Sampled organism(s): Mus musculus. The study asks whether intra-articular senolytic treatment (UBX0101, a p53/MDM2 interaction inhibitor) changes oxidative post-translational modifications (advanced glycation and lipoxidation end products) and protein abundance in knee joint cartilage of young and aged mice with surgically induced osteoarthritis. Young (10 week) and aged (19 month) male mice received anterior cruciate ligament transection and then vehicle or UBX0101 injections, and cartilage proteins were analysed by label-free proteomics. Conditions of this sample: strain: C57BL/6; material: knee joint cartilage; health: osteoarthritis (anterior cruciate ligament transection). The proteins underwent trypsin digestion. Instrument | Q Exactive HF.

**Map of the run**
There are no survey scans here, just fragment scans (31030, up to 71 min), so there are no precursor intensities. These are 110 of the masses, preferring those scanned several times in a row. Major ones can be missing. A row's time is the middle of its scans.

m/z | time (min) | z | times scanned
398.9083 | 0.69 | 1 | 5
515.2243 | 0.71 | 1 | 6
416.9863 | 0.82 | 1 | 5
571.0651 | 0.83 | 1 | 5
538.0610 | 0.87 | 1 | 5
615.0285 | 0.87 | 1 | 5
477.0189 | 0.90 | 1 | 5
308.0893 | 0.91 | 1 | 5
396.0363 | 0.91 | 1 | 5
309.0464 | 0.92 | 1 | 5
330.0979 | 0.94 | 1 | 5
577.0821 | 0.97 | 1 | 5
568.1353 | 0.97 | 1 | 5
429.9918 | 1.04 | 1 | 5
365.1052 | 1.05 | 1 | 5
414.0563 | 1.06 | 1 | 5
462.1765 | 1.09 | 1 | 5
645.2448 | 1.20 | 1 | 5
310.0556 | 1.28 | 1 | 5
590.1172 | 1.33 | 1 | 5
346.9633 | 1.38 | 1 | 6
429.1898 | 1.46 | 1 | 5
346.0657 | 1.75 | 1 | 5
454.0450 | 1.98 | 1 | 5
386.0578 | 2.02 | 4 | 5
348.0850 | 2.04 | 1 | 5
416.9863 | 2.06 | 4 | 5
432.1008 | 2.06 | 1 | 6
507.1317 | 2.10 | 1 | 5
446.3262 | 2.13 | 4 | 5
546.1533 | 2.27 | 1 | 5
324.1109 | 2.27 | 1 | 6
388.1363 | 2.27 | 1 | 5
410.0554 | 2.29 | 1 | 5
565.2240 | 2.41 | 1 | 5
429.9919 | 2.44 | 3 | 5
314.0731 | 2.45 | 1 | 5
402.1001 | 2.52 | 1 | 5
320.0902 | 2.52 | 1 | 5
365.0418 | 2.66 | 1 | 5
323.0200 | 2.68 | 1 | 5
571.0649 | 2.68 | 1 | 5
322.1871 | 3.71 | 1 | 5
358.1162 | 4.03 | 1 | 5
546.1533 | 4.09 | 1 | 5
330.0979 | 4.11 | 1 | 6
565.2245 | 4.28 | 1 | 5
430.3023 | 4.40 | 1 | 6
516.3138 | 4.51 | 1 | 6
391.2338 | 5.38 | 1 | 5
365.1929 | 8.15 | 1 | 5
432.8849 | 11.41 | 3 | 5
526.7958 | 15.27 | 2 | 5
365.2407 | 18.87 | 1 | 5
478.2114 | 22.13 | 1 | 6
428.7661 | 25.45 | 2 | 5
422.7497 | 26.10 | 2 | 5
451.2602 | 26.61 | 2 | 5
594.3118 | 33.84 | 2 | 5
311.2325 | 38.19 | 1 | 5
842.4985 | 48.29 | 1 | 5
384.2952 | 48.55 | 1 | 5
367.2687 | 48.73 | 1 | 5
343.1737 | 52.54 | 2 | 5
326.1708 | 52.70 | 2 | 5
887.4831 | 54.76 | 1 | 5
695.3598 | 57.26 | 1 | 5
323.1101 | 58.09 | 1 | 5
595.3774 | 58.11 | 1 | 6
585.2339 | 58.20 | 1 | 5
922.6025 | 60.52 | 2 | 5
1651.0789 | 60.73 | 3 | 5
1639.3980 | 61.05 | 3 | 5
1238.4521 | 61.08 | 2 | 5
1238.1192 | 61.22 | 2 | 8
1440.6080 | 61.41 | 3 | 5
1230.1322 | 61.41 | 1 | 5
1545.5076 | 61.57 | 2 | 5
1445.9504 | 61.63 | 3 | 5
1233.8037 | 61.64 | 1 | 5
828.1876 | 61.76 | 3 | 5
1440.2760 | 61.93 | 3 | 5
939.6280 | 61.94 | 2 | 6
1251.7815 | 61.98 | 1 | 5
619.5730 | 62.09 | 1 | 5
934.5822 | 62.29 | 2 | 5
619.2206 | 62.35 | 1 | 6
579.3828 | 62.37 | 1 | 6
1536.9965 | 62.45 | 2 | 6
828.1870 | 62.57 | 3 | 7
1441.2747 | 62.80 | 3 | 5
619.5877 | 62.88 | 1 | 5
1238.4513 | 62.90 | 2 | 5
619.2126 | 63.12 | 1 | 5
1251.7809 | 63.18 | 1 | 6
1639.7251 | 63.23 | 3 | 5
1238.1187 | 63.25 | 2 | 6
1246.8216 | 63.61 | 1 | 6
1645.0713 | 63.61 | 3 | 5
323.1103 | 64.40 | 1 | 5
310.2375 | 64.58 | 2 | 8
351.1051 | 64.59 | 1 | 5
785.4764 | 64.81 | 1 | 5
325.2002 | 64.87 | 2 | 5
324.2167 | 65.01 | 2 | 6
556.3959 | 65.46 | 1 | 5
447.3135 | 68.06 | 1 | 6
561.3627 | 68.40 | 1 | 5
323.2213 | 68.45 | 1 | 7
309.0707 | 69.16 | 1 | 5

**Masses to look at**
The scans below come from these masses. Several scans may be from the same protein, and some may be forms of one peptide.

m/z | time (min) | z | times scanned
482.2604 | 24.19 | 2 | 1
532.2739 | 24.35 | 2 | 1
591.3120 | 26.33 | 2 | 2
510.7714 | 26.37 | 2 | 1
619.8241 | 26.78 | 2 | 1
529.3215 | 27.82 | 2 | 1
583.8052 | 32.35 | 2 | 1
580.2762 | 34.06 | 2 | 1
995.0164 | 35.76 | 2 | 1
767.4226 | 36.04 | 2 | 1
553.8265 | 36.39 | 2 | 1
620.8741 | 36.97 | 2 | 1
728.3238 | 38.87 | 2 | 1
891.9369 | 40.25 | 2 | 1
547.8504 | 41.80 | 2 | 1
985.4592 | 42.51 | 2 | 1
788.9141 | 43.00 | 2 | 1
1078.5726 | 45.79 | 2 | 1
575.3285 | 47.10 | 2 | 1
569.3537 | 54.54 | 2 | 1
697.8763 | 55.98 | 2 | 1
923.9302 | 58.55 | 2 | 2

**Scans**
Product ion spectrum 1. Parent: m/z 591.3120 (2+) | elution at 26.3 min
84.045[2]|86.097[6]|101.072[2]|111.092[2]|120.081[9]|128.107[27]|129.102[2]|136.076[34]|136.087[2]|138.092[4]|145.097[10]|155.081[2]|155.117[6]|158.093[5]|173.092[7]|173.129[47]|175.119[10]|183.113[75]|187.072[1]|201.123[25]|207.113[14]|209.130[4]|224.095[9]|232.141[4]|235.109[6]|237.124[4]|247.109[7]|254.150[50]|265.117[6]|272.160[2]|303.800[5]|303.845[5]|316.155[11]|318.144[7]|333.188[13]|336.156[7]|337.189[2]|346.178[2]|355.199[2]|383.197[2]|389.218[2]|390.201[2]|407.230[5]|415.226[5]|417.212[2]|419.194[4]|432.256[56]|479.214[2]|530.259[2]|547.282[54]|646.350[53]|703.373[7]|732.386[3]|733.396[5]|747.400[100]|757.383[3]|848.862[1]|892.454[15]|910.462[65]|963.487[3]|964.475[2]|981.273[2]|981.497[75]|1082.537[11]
First choice: VTAYTVDVTGR - 0.99
Peak identities: Imm-Y (136.076), internal TA-CO (145.097), internal TA-H2O (155.081), y1-NH3 (158.093), internal TA (173.092), a2 (173.129), y1 (175.119), b2-H2O (183.113), b2 (201.123), internal AY-CO (207.113), y2 (232.141), internal AY (235.109), internal YT-CO (237.124), internal YT-H2O (247.109), b3-H2O (254.150), internal YT (265.117), b3 (272.160), internal TAY-H2O (318.144), y3 (333.188), internal TAY (336.156), y4-NH3 (415.226), b4-H2O (417.212), y4 (432.256), internal YTVD (479.214), y5-NH3 (530.259), y5 (547.282), y6 (646.350), y7 (747.400), y8-H2O (892.454), y8 (910.462), y9-H2O (963.487), y9-NH3 (964.475), y9 (981.497), y10 (1082.537)

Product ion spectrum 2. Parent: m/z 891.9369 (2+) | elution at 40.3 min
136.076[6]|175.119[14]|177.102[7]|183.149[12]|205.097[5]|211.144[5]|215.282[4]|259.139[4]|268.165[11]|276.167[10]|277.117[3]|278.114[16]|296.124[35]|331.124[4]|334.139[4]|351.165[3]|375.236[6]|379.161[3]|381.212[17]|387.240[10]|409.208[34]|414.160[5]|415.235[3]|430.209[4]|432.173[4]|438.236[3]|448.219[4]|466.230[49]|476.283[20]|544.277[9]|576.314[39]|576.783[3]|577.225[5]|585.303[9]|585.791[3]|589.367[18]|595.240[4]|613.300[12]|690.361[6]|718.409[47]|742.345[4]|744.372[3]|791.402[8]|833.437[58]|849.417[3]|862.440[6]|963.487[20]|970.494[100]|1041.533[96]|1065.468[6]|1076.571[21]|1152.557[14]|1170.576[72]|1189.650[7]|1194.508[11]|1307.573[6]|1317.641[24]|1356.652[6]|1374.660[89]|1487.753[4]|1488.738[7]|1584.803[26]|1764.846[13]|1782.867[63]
First choice: (-17.03)-QSPLGFEAHDEITVTR - 0.99
Peak identities: y1 (175.119), internal GF-CO (177.102), internal PL-CO (183.149), internal GF (205.097), internal PL (211.144), y2-NH3 (259.139), internal PLG (268.165), y2 (276.167), internal FE (277.117), b3-H2O (278.114), b3 (296.124), internal GFE (334.139), y3 (375.236), a4 (381.212), b4 (409.208), internal PLGF (415.235), a5 (438.236), b5-H2O (448.219), b5 (466.230), y4 (476.283), internal PLGFE (544.277), y10-H2O 2+ (576.783), a6 (585.303), y10 2+ (585.791), y5 (589.367), b6 (613.300), y6 (718.409), b7 (742.345), y13 2+ (744.372), y7 (833.437), y8 (970.494), y9 (1041.533), b10 (1065.468), y10-H2O (1152.557), y10 (1170.576), b11 (1194.508), y11 (1317.641), y12-H2O (1356.652), y12 (1374.660), y13 (1487.753), y14 (1584.803), prec (1782.867)

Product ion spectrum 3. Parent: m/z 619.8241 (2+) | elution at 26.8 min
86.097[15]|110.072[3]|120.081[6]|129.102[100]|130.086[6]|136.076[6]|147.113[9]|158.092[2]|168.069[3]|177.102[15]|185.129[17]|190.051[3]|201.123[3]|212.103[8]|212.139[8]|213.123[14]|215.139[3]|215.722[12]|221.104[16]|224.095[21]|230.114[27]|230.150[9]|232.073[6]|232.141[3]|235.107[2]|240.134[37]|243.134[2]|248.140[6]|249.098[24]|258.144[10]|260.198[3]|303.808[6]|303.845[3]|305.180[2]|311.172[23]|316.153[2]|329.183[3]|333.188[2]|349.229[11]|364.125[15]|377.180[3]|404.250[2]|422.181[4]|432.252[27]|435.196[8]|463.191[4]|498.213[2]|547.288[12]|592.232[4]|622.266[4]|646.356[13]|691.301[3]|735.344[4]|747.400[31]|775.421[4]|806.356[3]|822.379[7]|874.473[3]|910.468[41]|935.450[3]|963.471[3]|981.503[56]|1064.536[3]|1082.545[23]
Compared with scan 1, this peptide measures about 57.02 Da heavier. Recurring here: that scan's y3, y4, y5, y6, y7, y8, y9 and y10. Shifted by that mass: scan 1's b2 to 258.144, b3 to 329.183.
First choice: (+57.02)-VTAYTVDVTGR - 0.85
Peak identities: a1 (129.102), Imm-Y (136.076), y1-NH3 (158.092), internal TV (201.123), a2 (230.150), y2 (232.141), internal AY (235.107), b2-H2O (240.134), b2 (258.144), b3-H2O (311.172), internal TVD (316.153), b3 (329.183), y3 (333.188), y4 (432.252), y5 (547.288), y6 (646.356), y7 (747.400), y8 (910.468), y9 (981.503), b10 (1064.536), y10 (1082.545)

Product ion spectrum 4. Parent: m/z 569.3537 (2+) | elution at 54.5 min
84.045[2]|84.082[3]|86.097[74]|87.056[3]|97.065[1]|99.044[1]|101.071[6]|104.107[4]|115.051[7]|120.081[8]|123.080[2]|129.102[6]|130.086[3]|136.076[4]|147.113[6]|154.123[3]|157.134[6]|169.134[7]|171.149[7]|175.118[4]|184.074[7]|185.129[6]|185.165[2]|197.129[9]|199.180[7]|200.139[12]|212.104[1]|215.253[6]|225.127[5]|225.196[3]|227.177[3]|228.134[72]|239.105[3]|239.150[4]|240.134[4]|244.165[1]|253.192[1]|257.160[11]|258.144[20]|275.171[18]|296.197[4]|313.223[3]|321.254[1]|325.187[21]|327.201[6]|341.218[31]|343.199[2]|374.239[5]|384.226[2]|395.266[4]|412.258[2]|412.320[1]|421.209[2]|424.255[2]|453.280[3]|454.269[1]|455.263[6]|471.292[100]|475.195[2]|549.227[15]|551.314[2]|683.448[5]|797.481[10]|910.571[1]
First choice: (+43.01)-ALLNLVPVQK - 0.90
Peak identities: Imm-Q-NH3 (84.045), Imm-K-NH3 (84.082), Imm-L/I (86.097), a1 (87.056), Imm-Q (101.071), b1 (115.051), y1-H2O (129.102), y1-NH3 (130.086), y1 (147.113), internal VP-CO (169.134), internal VP (197.129), internal LL-CO (199.180), a2 (200.139), internal LL (227.177), b2 (228.134), y2-H2O (257.160), y2-NH3 (258.144), y2 (275.171), internal VPV (296.197), a3 (313.223), internal PVQ (325.187), internal NLV (327.201), b3 (341.218), y3 (374.239), internal NLVP (424.255), y4-H2O (453.280), y4-NH3 (454.269), b4 (455.263), y4 (471.292), b5-NH3 (551.314), y6 (683.448), y7 (797.481), y8 (910.571)

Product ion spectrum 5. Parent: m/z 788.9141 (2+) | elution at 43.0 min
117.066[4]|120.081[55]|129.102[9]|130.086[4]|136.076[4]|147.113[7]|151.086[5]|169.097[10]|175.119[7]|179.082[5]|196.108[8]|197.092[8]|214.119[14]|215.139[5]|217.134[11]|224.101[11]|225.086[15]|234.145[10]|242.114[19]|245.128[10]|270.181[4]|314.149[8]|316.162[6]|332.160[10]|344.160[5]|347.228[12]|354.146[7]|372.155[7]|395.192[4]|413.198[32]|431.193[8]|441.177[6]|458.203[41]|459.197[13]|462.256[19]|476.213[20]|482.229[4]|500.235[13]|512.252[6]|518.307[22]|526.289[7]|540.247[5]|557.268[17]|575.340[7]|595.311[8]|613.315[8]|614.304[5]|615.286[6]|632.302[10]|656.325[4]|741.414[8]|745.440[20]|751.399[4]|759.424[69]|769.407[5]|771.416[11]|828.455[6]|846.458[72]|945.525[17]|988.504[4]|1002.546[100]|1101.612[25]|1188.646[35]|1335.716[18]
First choice: (+57.02)-SPFSVGVSPSLDLSK - 0.65
Peak identities: a1 (117.066), Imm-F (120.081), y1-H2O (129.102), y1-NH3 (130.086), y1 (147.113), a2 (214.119), internal PF-CO (217.134), b2-H2O (224.101), y2 (234.145), b2 (242.114), internal PF (245.128), internal PFS-H2O (314.149), internal PFS (332.160), y3 (347.228), b4-H2O (458.203), y4 (462.256), b4 (476.213), internal PSLDL (526.289), b5-H2O (557.268), y5 (575.340), internal PSLDLS (613.315), b6 (632.302), y7-H2O (741.414), y7 (759.424), y8 (846.458), y9 (945.525), y10 (1002.546), y11 (1101.612), y12 (1188.646), y13 (1335.716)

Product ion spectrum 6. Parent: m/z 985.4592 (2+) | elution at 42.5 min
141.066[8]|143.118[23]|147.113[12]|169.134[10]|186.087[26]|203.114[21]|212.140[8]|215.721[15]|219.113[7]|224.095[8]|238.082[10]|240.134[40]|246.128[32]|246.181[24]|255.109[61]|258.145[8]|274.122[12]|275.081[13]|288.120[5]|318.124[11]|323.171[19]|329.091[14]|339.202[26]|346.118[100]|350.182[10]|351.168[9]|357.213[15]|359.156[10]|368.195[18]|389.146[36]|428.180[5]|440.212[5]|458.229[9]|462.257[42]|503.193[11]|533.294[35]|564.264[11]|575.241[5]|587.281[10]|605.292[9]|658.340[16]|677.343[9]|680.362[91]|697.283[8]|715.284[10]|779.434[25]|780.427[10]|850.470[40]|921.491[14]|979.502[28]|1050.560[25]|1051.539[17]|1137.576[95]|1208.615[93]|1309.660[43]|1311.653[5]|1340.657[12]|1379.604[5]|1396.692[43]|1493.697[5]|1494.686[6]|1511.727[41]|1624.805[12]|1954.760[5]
First choice: ANC(+57.02)IDSTASAEAVFASEVK - 0.99
Peak identities: y1 (147.113), b2 (186.087), internal FA (219.113), internal C(+57.02)I-CO (246.128), y2 (246.181), internal C(+57.02)I (274.122), internal NC(+57.02) (275.081), internal SAE (288.120), a3 (318.124), b3-NH3 (329.091), b3 (346.118), y3-H2O (357.213), internal ASAE (359.156), internal C(+57.02)ID (389.146), y4 (462.257), internal NC(+57.02)ID (503.193), y5 (533.294), y6 (680.362), y7 (779.434), y8 (850.470), y9 (979.502), y11 (1137.576), y12 (1208.615), y13 (1309.660), y14 (1396.692), y15-H2O (1493.697), y15-NH3 (1494.686), y15 (1511.727), y16 (1624.805)

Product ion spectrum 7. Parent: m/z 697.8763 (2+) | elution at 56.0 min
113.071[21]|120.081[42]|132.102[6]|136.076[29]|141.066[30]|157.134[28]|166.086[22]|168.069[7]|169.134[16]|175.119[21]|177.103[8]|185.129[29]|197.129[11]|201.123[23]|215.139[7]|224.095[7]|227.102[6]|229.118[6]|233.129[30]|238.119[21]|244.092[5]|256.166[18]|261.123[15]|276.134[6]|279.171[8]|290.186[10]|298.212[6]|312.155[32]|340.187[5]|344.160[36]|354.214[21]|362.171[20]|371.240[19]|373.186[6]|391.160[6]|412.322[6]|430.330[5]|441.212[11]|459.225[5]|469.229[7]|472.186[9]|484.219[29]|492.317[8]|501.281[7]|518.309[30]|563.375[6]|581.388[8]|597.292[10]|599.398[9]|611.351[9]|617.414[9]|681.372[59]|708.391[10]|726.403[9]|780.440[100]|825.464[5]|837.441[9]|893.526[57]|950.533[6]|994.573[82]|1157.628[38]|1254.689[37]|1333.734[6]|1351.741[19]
First choice: (+43.01)-PPYTIVYFPVR - 0.70
Peak identities: a1 (113.071), Imm-F (120.081), Imm-Y (136.076), b1 (141.066), internal PV-CO (169.134), y1 (175.119), internal PV (197.129), internal TI (215.139), internal PY-CO (233.129), b2 (238.119), internal PY (261.123), internal PYT-H2O (344.160), y3-NH3 (354.214), internal PYT (362.171), y3 (371.240), a3 (373.186), b4-H2O (484.219), y4-NH3 (501.281), y4 (518.309), y5 (681.372), y6 (780.440), y7 (893.526), y8 (994.573), y9 (1157.628), y10 (1254.689)

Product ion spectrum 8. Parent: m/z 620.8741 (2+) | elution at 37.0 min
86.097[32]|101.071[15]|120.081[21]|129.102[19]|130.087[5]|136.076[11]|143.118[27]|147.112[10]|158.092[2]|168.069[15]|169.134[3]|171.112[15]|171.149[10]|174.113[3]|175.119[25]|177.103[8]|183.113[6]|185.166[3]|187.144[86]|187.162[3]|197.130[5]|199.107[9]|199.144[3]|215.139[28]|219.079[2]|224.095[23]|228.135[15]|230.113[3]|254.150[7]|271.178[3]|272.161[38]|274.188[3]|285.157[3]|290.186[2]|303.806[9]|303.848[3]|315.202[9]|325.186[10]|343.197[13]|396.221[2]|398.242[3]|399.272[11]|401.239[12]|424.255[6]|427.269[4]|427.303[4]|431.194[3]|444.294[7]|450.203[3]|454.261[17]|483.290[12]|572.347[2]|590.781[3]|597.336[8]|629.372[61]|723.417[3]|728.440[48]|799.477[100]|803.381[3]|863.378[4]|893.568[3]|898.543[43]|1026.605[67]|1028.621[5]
First choice: TLGAVAVGQLGVR - 0.99
Peak identities: Imm-L/I (86.097), Imm-Q (101.071), internal LG-CO (143.118), y1-NH3 (158.092), internal LG (171.112), y1 (175.119), a2 (187.144), b2-H2O (197.130), b2 (215.139), internal GAV (228.135), b3-H2O (254.150), b3 (272.161), y2 (274.188), internal VGQ (285.157), a4 (315.202), b4-H2O (325.186), b4 (343.197), internal VGQL (398.242), b5-H2O (424.255), y4-NH3 (427.269), y4 (444.294), y5 (572.347), y6 (629.372), y7 (728.440), y8 (799.477), y9 (898.543), y11 (1026.605)

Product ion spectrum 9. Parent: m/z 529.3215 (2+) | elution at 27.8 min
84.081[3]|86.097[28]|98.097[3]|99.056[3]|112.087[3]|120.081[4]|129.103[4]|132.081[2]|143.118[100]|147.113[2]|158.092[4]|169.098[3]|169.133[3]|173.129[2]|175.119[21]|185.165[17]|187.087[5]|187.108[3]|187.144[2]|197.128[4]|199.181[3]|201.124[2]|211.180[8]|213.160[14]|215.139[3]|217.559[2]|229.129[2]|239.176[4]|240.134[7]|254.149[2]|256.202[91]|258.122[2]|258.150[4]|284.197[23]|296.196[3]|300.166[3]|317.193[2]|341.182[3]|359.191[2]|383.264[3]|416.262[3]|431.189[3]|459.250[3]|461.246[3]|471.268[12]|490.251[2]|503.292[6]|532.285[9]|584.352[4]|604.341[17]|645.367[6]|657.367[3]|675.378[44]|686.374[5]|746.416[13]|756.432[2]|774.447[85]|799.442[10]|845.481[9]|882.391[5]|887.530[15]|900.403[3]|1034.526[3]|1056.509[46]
First choice: (+57.02)-LLVATSVAAR - 0.85
Peak identities: Imm-L/I (86.097), Imm-R-NH3 (112.087), a1 (143.118), y1-NH3 (158.092), internal SV-H2O (169.098), y1 (175.119), internal LV-CO (185.165), internal SV (187.108), internal LV (213.160), y2-NH3 (229.129), a2 (256.202), b2 (284.197), y3-NH3 (300.166), y3 (317.193), internal VATS (359.191), b3 (383.264), y4 (416.262), y5 (503.292), y6 (604.341), y7-H2O (657.367), y7 (675.378), y8-H2O (756.432), y8 (774.447), y9 (887.530)

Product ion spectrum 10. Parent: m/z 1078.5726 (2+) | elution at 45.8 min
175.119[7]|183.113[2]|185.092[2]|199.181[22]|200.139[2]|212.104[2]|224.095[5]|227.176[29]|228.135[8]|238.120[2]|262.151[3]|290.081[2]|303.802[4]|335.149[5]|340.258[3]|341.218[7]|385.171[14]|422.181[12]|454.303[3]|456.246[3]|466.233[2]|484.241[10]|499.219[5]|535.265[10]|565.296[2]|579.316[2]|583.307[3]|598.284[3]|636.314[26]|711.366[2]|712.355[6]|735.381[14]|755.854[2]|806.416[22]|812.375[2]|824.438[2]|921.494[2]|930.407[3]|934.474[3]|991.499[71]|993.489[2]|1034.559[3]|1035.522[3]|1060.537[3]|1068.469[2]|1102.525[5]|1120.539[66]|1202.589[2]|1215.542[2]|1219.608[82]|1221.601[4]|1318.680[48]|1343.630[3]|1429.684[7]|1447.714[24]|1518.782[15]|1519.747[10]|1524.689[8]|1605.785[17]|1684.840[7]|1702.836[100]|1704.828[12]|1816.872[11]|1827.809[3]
First choice: LLINPSAEVVEGQAVTLSC(+57.02)R - 0.99
Peak identities: y1 (175.119), internal PS (185.092), a2 (199.181), internal IN-CO (200.139), internal NP (212.104), b2 (227.176), internal IN (228.135), y2 (335.149), b3 (340.258), internal LIN (341.218), internal PSAE (385.171), y3 (422.181), b4 (454.303), internal PSAEV (484.241), y4 (535.265), internal PSAEVV (583.307), y5 (636.314), y6 (735.381), y7 (806.416), y8 (934.474), y9 (991.499), y10-H2O (1102.525), y10 (1120.539), y11-NH3 (1202.589), y11 (1219.608), y12 (1318.680), y13 (1447.714), y15 (1605.785), y16-H2O (1684.840), y16 (1702.836), y17 (1816.872)

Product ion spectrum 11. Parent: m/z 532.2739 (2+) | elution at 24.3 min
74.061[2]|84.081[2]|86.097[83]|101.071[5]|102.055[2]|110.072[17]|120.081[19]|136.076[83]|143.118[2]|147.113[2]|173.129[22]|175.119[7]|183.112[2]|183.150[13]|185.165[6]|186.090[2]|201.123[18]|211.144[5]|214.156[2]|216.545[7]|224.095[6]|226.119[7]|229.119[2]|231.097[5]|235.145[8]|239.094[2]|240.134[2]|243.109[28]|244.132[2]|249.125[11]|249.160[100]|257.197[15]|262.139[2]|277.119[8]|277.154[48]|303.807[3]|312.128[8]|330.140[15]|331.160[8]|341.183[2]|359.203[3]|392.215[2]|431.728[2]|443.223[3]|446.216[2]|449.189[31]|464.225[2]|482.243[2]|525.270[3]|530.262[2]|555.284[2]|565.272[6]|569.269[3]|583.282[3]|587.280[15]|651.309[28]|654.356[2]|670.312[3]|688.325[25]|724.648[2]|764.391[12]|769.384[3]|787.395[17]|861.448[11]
First choice: IYVTGSLSHS - 0.99
Peak identities: Imm-T (74.061), Imm-L/I (86.097), Imm-H (110.072), Imm-Y (136.076), internal VT-CO (173.129), internal VT-H2O (183.112), internal VT (201.123), y2 (243.109), a2 (249.160), b2 (277.154), y3-H2O (312.128), y3 (330.140), y4 (443.223), y5 (530.262), y6-H2O (569.269), y6 (587.280), y7-H2O (670.312), y7 (688.325), y8-H2O (769.384), y8 (787.395)

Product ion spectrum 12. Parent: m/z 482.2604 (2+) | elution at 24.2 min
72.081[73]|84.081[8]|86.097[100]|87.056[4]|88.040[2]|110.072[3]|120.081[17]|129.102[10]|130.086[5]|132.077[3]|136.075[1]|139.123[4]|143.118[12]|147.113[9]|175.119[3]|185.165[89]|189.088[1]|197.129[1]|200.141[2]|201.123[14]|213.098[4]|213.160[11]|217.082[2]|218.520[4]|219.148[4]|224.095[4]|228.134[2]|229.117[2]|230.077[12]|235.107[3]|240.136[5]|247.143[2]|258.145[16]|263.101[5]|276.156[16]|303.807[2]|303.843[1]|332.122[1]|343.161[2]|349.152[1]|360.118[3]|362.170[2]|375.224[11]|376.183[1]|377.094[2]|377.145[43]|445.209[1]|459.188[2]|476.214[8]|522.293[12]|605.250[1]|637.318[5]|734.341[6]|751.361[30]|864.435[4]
First choice: VINDFVEK - 0.99
Peak identities: Imm-V (72.081), Imm-K-NH3 (84.081), Imm-L/I (86.097), Imm-N (87.056), Imm-D (88.040), Imm-F (120.081), y1-H2O (129.102), y1-NH3 (130.086), y1 (147.113), a2 (185.165), internal IN-CO (200.141), internal VE-CO (201.123), b2 (213.160), internal FV-CO (219.148), internal IN (228.134), internal VE (229.117), internal ND (230.077), internal DF-CO (235.107), internal FV (247.143), y2-H2O (258.145), internal DF (263.101), y2 (276.156), internal IND (343.161), internal DFV (362.170), y3 (375.224), y6 2+ (376.183), internal NDF (377.145), internal NDFV (476.214), y4 (522.293), y5 (637.318), y6-NH3 (734.341), y6 (751.361)

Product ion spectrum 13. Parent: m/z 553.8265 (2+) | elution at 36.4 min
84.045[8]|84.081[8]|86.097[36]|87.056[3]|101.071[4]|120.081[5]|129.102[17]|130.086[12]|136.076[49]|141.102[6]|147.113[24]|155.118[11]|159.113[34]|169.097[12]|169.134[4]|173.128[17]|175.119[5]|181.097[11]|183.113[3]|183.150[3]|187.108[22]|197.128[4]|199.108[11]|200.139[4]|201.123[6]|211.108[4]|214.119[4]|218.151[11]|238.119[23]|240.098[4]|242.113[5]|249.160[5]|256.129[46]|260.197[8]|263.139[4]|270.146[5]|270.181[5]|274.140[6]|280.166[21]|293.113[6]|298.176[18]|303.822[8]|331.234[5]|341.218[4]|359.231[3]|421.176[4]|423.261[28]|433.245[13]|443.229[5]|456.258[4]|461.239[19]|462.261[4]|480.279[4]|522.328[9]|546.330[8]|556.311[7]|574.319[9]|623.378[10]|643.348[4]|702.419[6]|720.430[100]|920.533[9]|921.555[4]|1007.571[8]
First choice: VSSLPTVYLK - 0.99
Peak identities: Imm-K-NH3 (84.081), Imm-L/I (86.097), y1-H2O (129.102), y1-NH3 (130.086), Imm-Y (136.076), y1 (147.113), a2 (159.113), b2-H2O (169.097), internal SL-CO (173.128), internal PT-H2O (181.097), internal SL-H2O (183.113), b2 (187.108), internal PT (199.108), internal SL (201.123), b3-H2O (256.129), y2 (260.197), internal VY (263.139), b3 (274.140), internal SLP-H2O (280.166), internal SLP (298.176), y3 (423.261), internal PTVY (461.239), y4 (522.328), internal PTVYL (574.319), y5 (623.378), y6-H2O (702.419), y6 (720.430), y9 (1007.571)

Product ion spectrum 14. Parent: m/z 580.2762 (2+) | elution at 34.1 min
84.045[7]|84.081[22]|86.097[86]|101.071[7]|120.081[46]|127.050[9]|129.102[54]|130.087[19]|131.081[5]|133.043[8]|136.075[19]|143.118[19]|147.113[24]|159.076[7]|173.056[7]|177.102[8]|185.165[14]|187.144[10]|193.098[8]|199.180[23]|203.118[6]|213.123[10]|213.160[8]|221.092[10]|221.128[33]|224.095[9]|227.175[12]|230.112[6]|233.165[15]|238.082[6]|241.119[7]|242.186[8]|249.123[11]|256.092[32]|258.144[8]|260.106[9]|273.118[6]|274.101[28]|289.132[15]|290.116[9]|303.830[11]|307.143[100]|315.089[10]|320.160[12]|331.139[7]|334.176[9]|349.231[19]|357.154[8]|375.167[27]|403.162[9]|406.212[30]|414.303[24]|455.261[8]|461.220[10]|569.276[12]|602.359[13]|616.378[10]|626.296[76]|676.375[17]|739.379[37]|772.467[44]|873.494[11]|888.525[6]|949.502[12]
First choice: GDTFIGYVC(+57.02)K - 0.99
Peak identities: Imm-K-NH3 (84.081), Imm-L/I (86.097), Imm-F (120.081), y1-H2O (129.102), y1-NH3 (130.087), Imm-C(cam) (133.043), Imm-Y (136.075), y1 (147.113), b2 (173.056), internal GY-CO (193.098), internal GY (221.092), internal TF-CO (221.128), internal TF (249.123), b3-H2O (256.092), internal VC(+57.02) (260.106), b3 (274.101), y2-H2O (289.132), y2-NH3 (290.116), y2 (307.143), internal GYV (320.160), internal IGY (334.176), b4-H2O (403.162), y3 (406.212), y4 (569.276), y5 (626.296), y6 (739.379)

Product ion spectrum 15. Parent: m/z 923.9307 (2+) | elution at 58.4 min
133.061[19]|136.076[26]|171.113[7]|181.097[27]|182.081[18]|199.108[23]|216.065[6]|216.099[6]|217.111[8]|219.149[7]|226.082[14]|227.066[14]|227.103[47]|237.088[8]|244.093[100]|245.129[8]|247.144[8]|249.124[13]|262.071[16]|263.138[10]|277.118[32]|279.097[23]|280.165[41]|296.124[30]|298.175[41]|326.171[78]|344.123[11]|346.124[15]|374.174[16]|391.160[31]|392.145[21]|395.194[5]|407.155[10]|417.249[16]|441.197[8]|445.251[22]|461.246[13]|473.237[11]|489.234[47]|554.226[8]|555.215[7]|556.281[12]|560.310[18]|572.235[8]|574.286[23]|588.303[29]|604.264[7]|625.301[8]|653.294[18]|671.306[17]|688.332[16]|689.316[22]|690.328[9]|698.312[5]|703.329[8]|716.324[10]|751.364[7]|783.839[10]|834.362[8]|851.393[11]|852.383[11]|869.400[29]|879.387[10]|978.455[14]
First choice: DQFPEVYVPTVFENY - 0.99
Peak identities: Imm-Y (136.076), y1 (182.081), a2 (216.099), b2-H2O (226.082), b2-NH3 (227.066), b2 (244.093), y2-NH3 (279.097), internal VPT-H2O (280.165), y2 (296.124), internal VPT (298.175), internal PEV (326.171), internal FPE (374.174), b3 (391.160), y3-H2O (407.155), internal FPEV (473.237), internal PEVY (489.234), y4-H2O (554.226), y4 (572.235), internal PTVFE (574.286), internal PEVYV (588.303), y5-H2O (653.294), y5 (671.306), a6 (688.332), b6-H2O (698.312), b6 (716.324), y7-H2O (851.393), y7-NH3 (852.383), y7 (869.400), b7 (879.387), b8 (978.455)

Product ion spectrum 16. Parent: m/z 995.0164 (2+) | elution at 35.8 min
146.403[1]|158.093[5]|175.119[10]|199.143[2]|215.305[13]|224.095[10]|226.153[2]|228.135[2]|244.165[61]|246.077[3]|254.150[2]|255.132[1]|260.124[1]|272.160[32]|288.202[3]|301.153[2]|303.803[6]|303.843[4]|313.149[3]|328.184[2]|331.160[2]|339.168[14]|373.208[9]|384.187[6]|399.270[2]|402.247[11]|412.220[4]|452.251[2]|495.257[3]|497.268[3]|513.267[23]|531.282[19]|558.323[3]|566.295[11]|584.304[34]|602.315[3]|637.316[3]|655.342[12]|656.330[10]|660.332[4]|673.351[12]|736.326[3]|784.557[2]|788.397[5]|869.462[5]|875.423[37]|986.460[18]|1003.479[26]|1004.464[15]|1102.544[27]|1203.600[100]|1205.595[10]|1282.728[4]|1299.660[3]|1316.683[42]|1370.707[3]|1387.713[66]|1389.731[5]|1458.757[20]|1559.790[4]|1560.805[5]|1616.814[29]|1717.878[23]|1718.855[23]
First choice: (+57.02)-TLTGTAALTVQSQEENLR - 0.35
Peak identities: y1-NH3 (158.093), y1 (175.119), internal VQ (228.135), a2 (244.165), b2-H2O (254.150), internal TGT (260.124), b2 (272.160), y2 (288.202), internal GTAA (301.153), internal TGTA (331.160), b3 (373.208), y3 (402.247), b4-H2O (412.220), b5-H2O (513.267), b5 (531.282), b6-H2O (584.304), b6 (602.315), b7-H2O (655.342), y5 (660.332), b7 (673.351), y6 (788.397), b9-H2O (869.462), y7 (875.423), y8-NH3 (986.460), y8 (1003.479), y9 (1102.544), y10 (1203.600), y11-NH3 (1299.660), y11 (1316.683), y12-NH3 (1370.707), y12 (1387.713), b14 (1458.757), y14 (1559.790), y14 M+1 (1560.805), y15 (1616.814), y16 (1717.878)

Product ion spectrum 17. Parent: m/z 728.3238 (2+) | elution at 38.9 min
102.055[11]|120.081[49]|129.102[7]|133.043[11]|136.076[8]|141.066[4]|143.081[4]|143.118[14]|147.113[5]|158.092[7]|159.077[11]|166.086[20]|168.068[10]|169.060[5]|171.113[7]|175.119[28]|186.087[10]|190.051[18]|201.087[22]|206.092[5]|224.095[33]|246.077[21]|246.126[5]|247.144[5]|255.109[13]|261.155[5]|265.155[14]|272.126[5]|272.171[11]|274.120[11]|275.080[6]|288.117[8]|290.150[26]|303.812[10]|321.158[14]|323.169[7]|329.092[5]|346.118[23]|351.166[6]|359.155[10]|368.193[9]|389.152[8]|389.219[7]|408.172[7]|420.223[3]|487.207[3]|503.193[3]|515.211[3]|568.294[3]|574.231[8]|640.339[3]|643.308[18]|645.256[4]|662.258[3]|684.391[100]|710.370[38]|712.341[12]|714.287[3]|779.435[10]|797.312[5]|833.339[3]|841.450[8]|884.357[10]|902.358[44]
Relative to scan 6, this peptide measures about 514.27 Da lighter. Shared peaks include that scan's b2 and b3. Moved by the same mass: scan 6's y6 to 166.086 (y1 here).
First choice: ANC(+57.02)IDSTASAEAVF - 0.85
Peak identities: Imm-E (102.055), Imm-F (120.081), Imm-C(cam) (133.043), a2 (158.092), y1 (166.086), b2-NH3 (169.060), b2 (186.087), y2-H2O (247.144), y2 (265.155), internal AEA (272.126), internal SAE (288.117), b3-NH3 (329.092), b3 (346.118), internal ASAE (359.155), internal C(+57.02)ID (389.152), internal NC(+57.02)ID (503.193), b5 (574.231), b8 (833.339)

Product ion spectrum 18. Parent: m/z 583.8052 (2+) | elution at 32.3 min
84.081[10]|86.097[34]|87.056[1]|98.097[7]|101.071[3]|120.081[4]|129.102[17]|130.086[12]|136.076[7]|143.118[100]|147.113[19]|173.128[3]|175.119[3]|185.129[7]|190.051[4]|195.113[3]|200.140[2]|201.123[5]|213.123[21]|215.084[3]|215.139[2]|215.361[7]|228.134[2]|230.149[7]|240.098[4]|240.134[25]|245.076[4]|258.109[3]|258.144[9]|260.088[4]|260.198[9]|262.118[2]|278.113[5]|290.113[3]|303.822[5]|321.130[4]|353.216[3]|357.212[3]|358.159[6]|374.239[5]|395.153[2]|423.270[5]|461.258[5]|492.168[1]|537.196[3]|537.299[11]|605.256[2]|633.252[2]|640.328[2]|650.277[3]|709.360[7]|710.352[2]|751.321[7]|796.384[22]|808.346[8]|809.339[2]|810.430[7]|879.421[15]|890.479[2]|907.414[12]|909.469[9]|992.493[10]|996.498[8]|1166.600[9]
First choice: (+57.02)-LSISGDYNLK - 0.90
Peak identities: Imm-K-NH3 (84.081), Imm-L/I (86.097), Imm-N (87.056), y1-H2O (129.102), y1-NH3 (130.086), Imm-Y (136.076), a1 (143.118), y1 (147.113), internal SI-CO (173.128), internal NL-CO (200.140), internal SI (201.123), internal NL (228.134), a2 (230.149), b2-H2O (240.134), b2 (258.144), internal SGD (260.088), y2 (260.198), internal YN (278.113), b3-H2O (353.216), y3-NH3 (357.212), y3 (374.239), y4 (537.299), y7 (796.384), a8 (879.421), b8 (907.414), y8 (909.469), y9 (996.498), prec (1166.600)

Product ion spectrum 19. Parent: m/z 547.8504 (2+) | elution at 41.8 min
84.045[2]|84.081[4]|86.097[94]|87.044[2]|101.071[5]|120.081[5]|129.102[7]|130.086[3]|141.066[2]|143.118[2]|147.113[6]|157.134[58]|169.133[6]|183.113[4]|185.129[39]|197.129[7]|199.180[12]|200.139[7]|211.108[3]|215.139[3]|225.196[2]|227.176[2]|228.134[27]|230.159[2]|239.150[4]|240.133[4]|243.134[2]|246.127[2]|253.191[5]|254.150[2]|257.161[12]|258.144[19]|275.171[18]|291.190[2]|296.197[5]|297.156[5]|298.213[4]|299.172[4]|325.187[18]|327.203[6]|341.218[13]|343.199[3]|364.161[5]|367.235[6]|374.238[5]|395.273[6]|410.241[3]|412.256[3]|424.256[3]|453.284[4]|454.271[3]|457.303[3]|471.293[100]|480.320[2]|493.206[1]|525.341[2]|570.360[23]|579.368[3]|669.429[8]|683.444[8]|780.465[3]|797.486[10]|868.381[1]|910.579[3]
Relative to scan 4, the neutral mass is about 43.01 Da lighter. Shared peaks include scan 4's y1, y2, y3, y4, y6, y7 and y8. Shifted by that mass: that scan's b2 to 185.129, b3 to 298.213, b4 to 412.256.
First choice: ALLNLVPVQK - 0.99
Peak identities: Imm-Q-NH3 (84.045), Imm-K-NH3 (84.081), Imm-L/I (86.097), Imm-Q (101.071), y1-H2O (129.102), y1-NH3 (130.086), y1 (147.113), a2 (157.134), internal VP-CO (169.133), b2 (185.129), internal VP (197.129), internal LL-CO (199.180), internal LN-CO (200.139), internal LL (227.176), internal LN (228.134), y2-H2O (257.161), y2-NH3 (258.144), y2 (275.171), internal VPV (296.197), b3 (298.213), internal PVQ (325.187), internal NLV (327.203), internal LLN (341.218), y3 (374.238), b4 (412.256), internal NLVP (424.256), y4-H2O (453.284), y4-NH3 (454.271), y4 (471.293), b5 (525.341), y5 (570.360), y6 (683.444), y7-NH3 (780.465), y7 (797.486), y8 (910.579)

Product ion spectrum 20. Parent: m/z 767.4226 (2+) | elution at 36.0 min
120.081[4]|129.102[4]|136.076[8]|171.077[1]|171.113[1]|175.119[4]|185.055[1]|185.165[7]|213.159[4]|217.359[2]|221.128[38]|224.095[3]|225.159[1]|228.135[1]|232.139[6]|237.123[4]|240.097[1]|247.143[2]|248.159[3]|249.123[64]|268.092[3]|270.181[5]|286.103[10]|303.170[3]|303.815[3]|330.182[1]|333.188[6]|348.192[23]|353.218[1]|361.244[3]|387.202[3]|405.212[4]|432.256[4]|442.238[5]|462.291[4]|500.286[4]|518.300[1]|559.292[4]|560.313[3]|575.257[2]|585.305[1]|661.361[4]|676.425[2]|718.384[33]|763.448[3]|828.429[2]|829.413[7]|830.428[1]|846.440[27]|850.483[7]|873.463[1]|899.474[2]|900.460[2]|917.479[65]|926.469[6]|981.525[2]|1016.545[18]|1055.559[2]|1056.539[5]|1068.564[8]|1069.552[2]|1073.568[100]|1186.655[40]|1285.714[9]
First choice: TFVIGVAQGTQVTGR - 0.99
Peak identities: Imm-F (120.081), internal IG (171.113), y1 (175.119), internal VI-CO (185.165), internal VI (213.159), a2 (221.128), internal QV (228.135), y2 (232.139), internal FV (247.143), b2 (249.123), internal VIG (270.181), b3-H2O (330.182), y3 (333.188), b3 (348.192), y4 (432.256), b5-H2O (500.286), b5 (518.300), y5 (560.313), y6 (661.361), y7 (718.384), y8-H2O (828.429), y8-NH3 (829.413), y8 (846.440), y9-H2O (899.474), y9-NH3 (900.460), y9 (917.479), y10 (1016.545), y11-H2O (1055.559), y11-NH3 (1056.539), y11 (1073.568), y12 (1186.655), y13 (1285.714)

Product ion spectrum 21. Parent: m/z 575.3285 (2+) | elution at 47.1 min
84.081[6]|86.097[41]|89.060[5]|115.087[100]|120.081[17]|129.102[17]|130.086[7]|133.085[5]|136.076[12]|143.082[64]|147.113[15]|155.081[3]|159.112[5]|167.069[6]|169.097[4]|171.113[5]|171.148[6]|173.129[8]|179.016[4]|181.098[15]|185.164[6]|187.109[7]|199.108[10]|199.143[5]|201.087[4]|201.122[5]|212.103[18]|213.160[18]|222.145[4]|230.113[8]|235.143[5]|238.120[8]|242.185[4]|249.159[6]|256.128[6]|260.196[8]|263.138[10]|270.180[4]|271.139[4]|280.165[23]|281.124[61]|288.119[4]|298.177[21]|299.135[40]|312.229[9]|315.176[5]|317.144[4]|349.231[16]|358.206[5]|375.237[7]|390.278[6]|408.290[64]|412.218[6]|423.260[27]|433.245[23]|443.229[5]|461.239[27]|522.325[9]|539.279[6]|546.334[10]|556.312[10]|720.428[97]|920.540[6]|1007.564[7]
Relative to scan 13, the neutral mass is about 43.00 Da heavier. The peaks in common include that scan's y1, y2, y3, y4, y6 and y9. Moved by the same mass: that scan's b2 to 230.113, b3 to 317.144.
First choice: (+43.01)-VSSLPTVYLK - 0.90
Peak identities: Imm-K-NH3 (84.081), Imm-L/I (86.097), a1 (115.087), y1-H2O (129.102), y1-NH3 (130.086), Imm-Y (136.076), b1 (143.082), y1 (147.113), internal PT-CO (171.113), internal SL-CO (173.129), internal PT-H2O (181.098), internal PT (199.108), internal SL (201.122), b2-H2O (212.103), b2 (230.113), internal VY-CO (235.143), y2-H2O (242.185), y2 (260.196), internal VY (263.138), internal SLP-H2O (280.165), internal SLP (298.177), b3-H2O (299.135), b3 (317.144), b4-H2O (412.218), y3 (423.260), internal PTVY (461.239), y4 (522.325), y6 (720.428), y8 (920.540), y9 (1007.564)

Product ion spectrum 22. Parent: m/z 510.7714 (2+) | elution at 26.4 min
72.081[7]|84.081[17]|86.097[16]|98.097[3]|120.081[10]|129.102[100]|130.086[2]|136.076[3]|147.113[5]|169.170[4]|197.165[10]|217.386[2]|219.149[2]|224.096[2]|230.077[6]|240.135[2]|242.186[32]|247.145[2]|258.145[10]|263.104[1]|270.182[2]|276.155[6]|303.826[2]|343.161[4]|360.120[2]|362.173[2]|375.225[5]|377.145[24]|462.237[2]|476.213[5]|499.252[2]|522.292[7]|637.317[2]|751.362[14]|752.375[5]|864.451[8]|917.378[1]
Compared with scan 12, the neutral mass is about 57.02 Da heavier. Recurring here: scan 12's y1, y2, y3, y4, y5 and y6. Shifted by that mass: that scan's b2 to 270.182.
First choice: (+57.02)-VINDFVEK - 0.90
Peak identities: Imm-V (72.081), Imm-K-NH3 (84.081), Imm-L/I (86.097), Imm-F (120.081), a1 (129.102), y1-NH3 (130.086), y1 (147.113), internal FV-CO (219.149), internal ND (230.077), a2 (242.186), internal FV (247.145), y2-H2O (258.145), internal DF (263.104), b2 (270.182), y2 (276.155), internal IND (343.161), internal DFV (362.173), y3 (375.225), internal NDF (377.145), internal NDFV (476.213), b4 (499.252), y4 (522.292), y5 (637.317), y6 (751.362), y7 (864.451)

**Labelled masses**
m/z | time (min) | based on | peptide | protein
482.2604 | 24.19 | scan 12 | VINDFVEK | Serpina1b (or a close relative)
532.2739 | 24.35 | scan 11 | IYVTGSLSHS | Vtn
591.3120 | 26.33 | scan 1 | VTAYTVDVTGR | Ahnak
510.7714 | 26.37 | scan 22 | (+57.02)-VINDFVEK | Serpina1b (or a close relative)
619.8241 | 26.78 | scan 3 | (+57.02)-VTAYTVDVTGR | Ahnak
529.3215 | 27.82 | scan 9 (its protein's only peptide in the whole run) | (+57.02)-LLVATSVAAR | Ddx46 (rests on one peptide)
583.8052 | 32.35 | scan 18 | (+57.02)-LSISGDYNLK | Serpina1b
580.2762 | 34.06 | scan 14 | GDTFIGYVC(+57.02)K | Edil3
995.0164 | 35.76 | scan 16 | (+57.02)-TLTGTAALTVQSQEENLR (only a guess) | Lta4h, if the peptide is right
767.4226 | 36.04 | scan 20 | TFVIGVAQGTQVTGR | Pa2g4
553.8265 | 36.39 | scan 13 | VSSLPTVYLK | Ctsd
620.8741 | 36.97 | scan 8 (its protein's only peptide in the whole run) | TLGAVAVGQLGVR | Wdfy4 (rests on one peptide)
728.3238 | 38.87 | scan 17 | ANC(+57.02)IDSTASAEAVF | Fbl (or a close relative)
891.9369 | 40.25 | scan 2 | (-17.03)-QSPLGFEAHDEITVTR | Smc2
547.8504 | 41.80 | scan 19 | ALLNLVPVQK | Slc4a1
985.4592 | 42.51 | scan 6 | ANC(+57.02)IDSTASAEAVFASEVK | Fbl
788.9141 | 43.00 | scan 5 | (+57.02)-SPFSVGVSPSLDLSK (uncertain) | Flna, if the peptide is right
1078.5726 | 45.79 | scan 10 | LLINPSAEVVEGQAVTLSC(+57.02)R | Siglec1
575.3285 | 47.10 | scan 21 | (+43.01)-VSSLPTVYLK | Ctsd
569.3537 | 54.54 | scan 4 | (+43.01)-ALLNLVPVQK | Slc4a1
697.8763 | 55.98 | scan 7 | (+43.01)-PPYTIVYFPVR (uncertain) | Gstp1, if the peptide is right
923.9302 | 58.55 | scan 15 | DQFPEVYVPTVFENY | Rhoa (or a close relative)

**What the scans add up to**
- Scans 6 and 17: 2 peptides of rRNA 2'-O-methyltransferase fibrillarin (Fbl, P35550). These scans cover residues 272-290 of its 327 residues. 1 of the peptides could also come from a close relative.
- Scans 12, 18 and 22: 2 peptides of Alpha-1-antitrypsin 1-2 (Serpina1b, P22599). These scans cover residues 174-181 and 309-318 of its 413 residues. 1 of the peptides could also come from a close relative.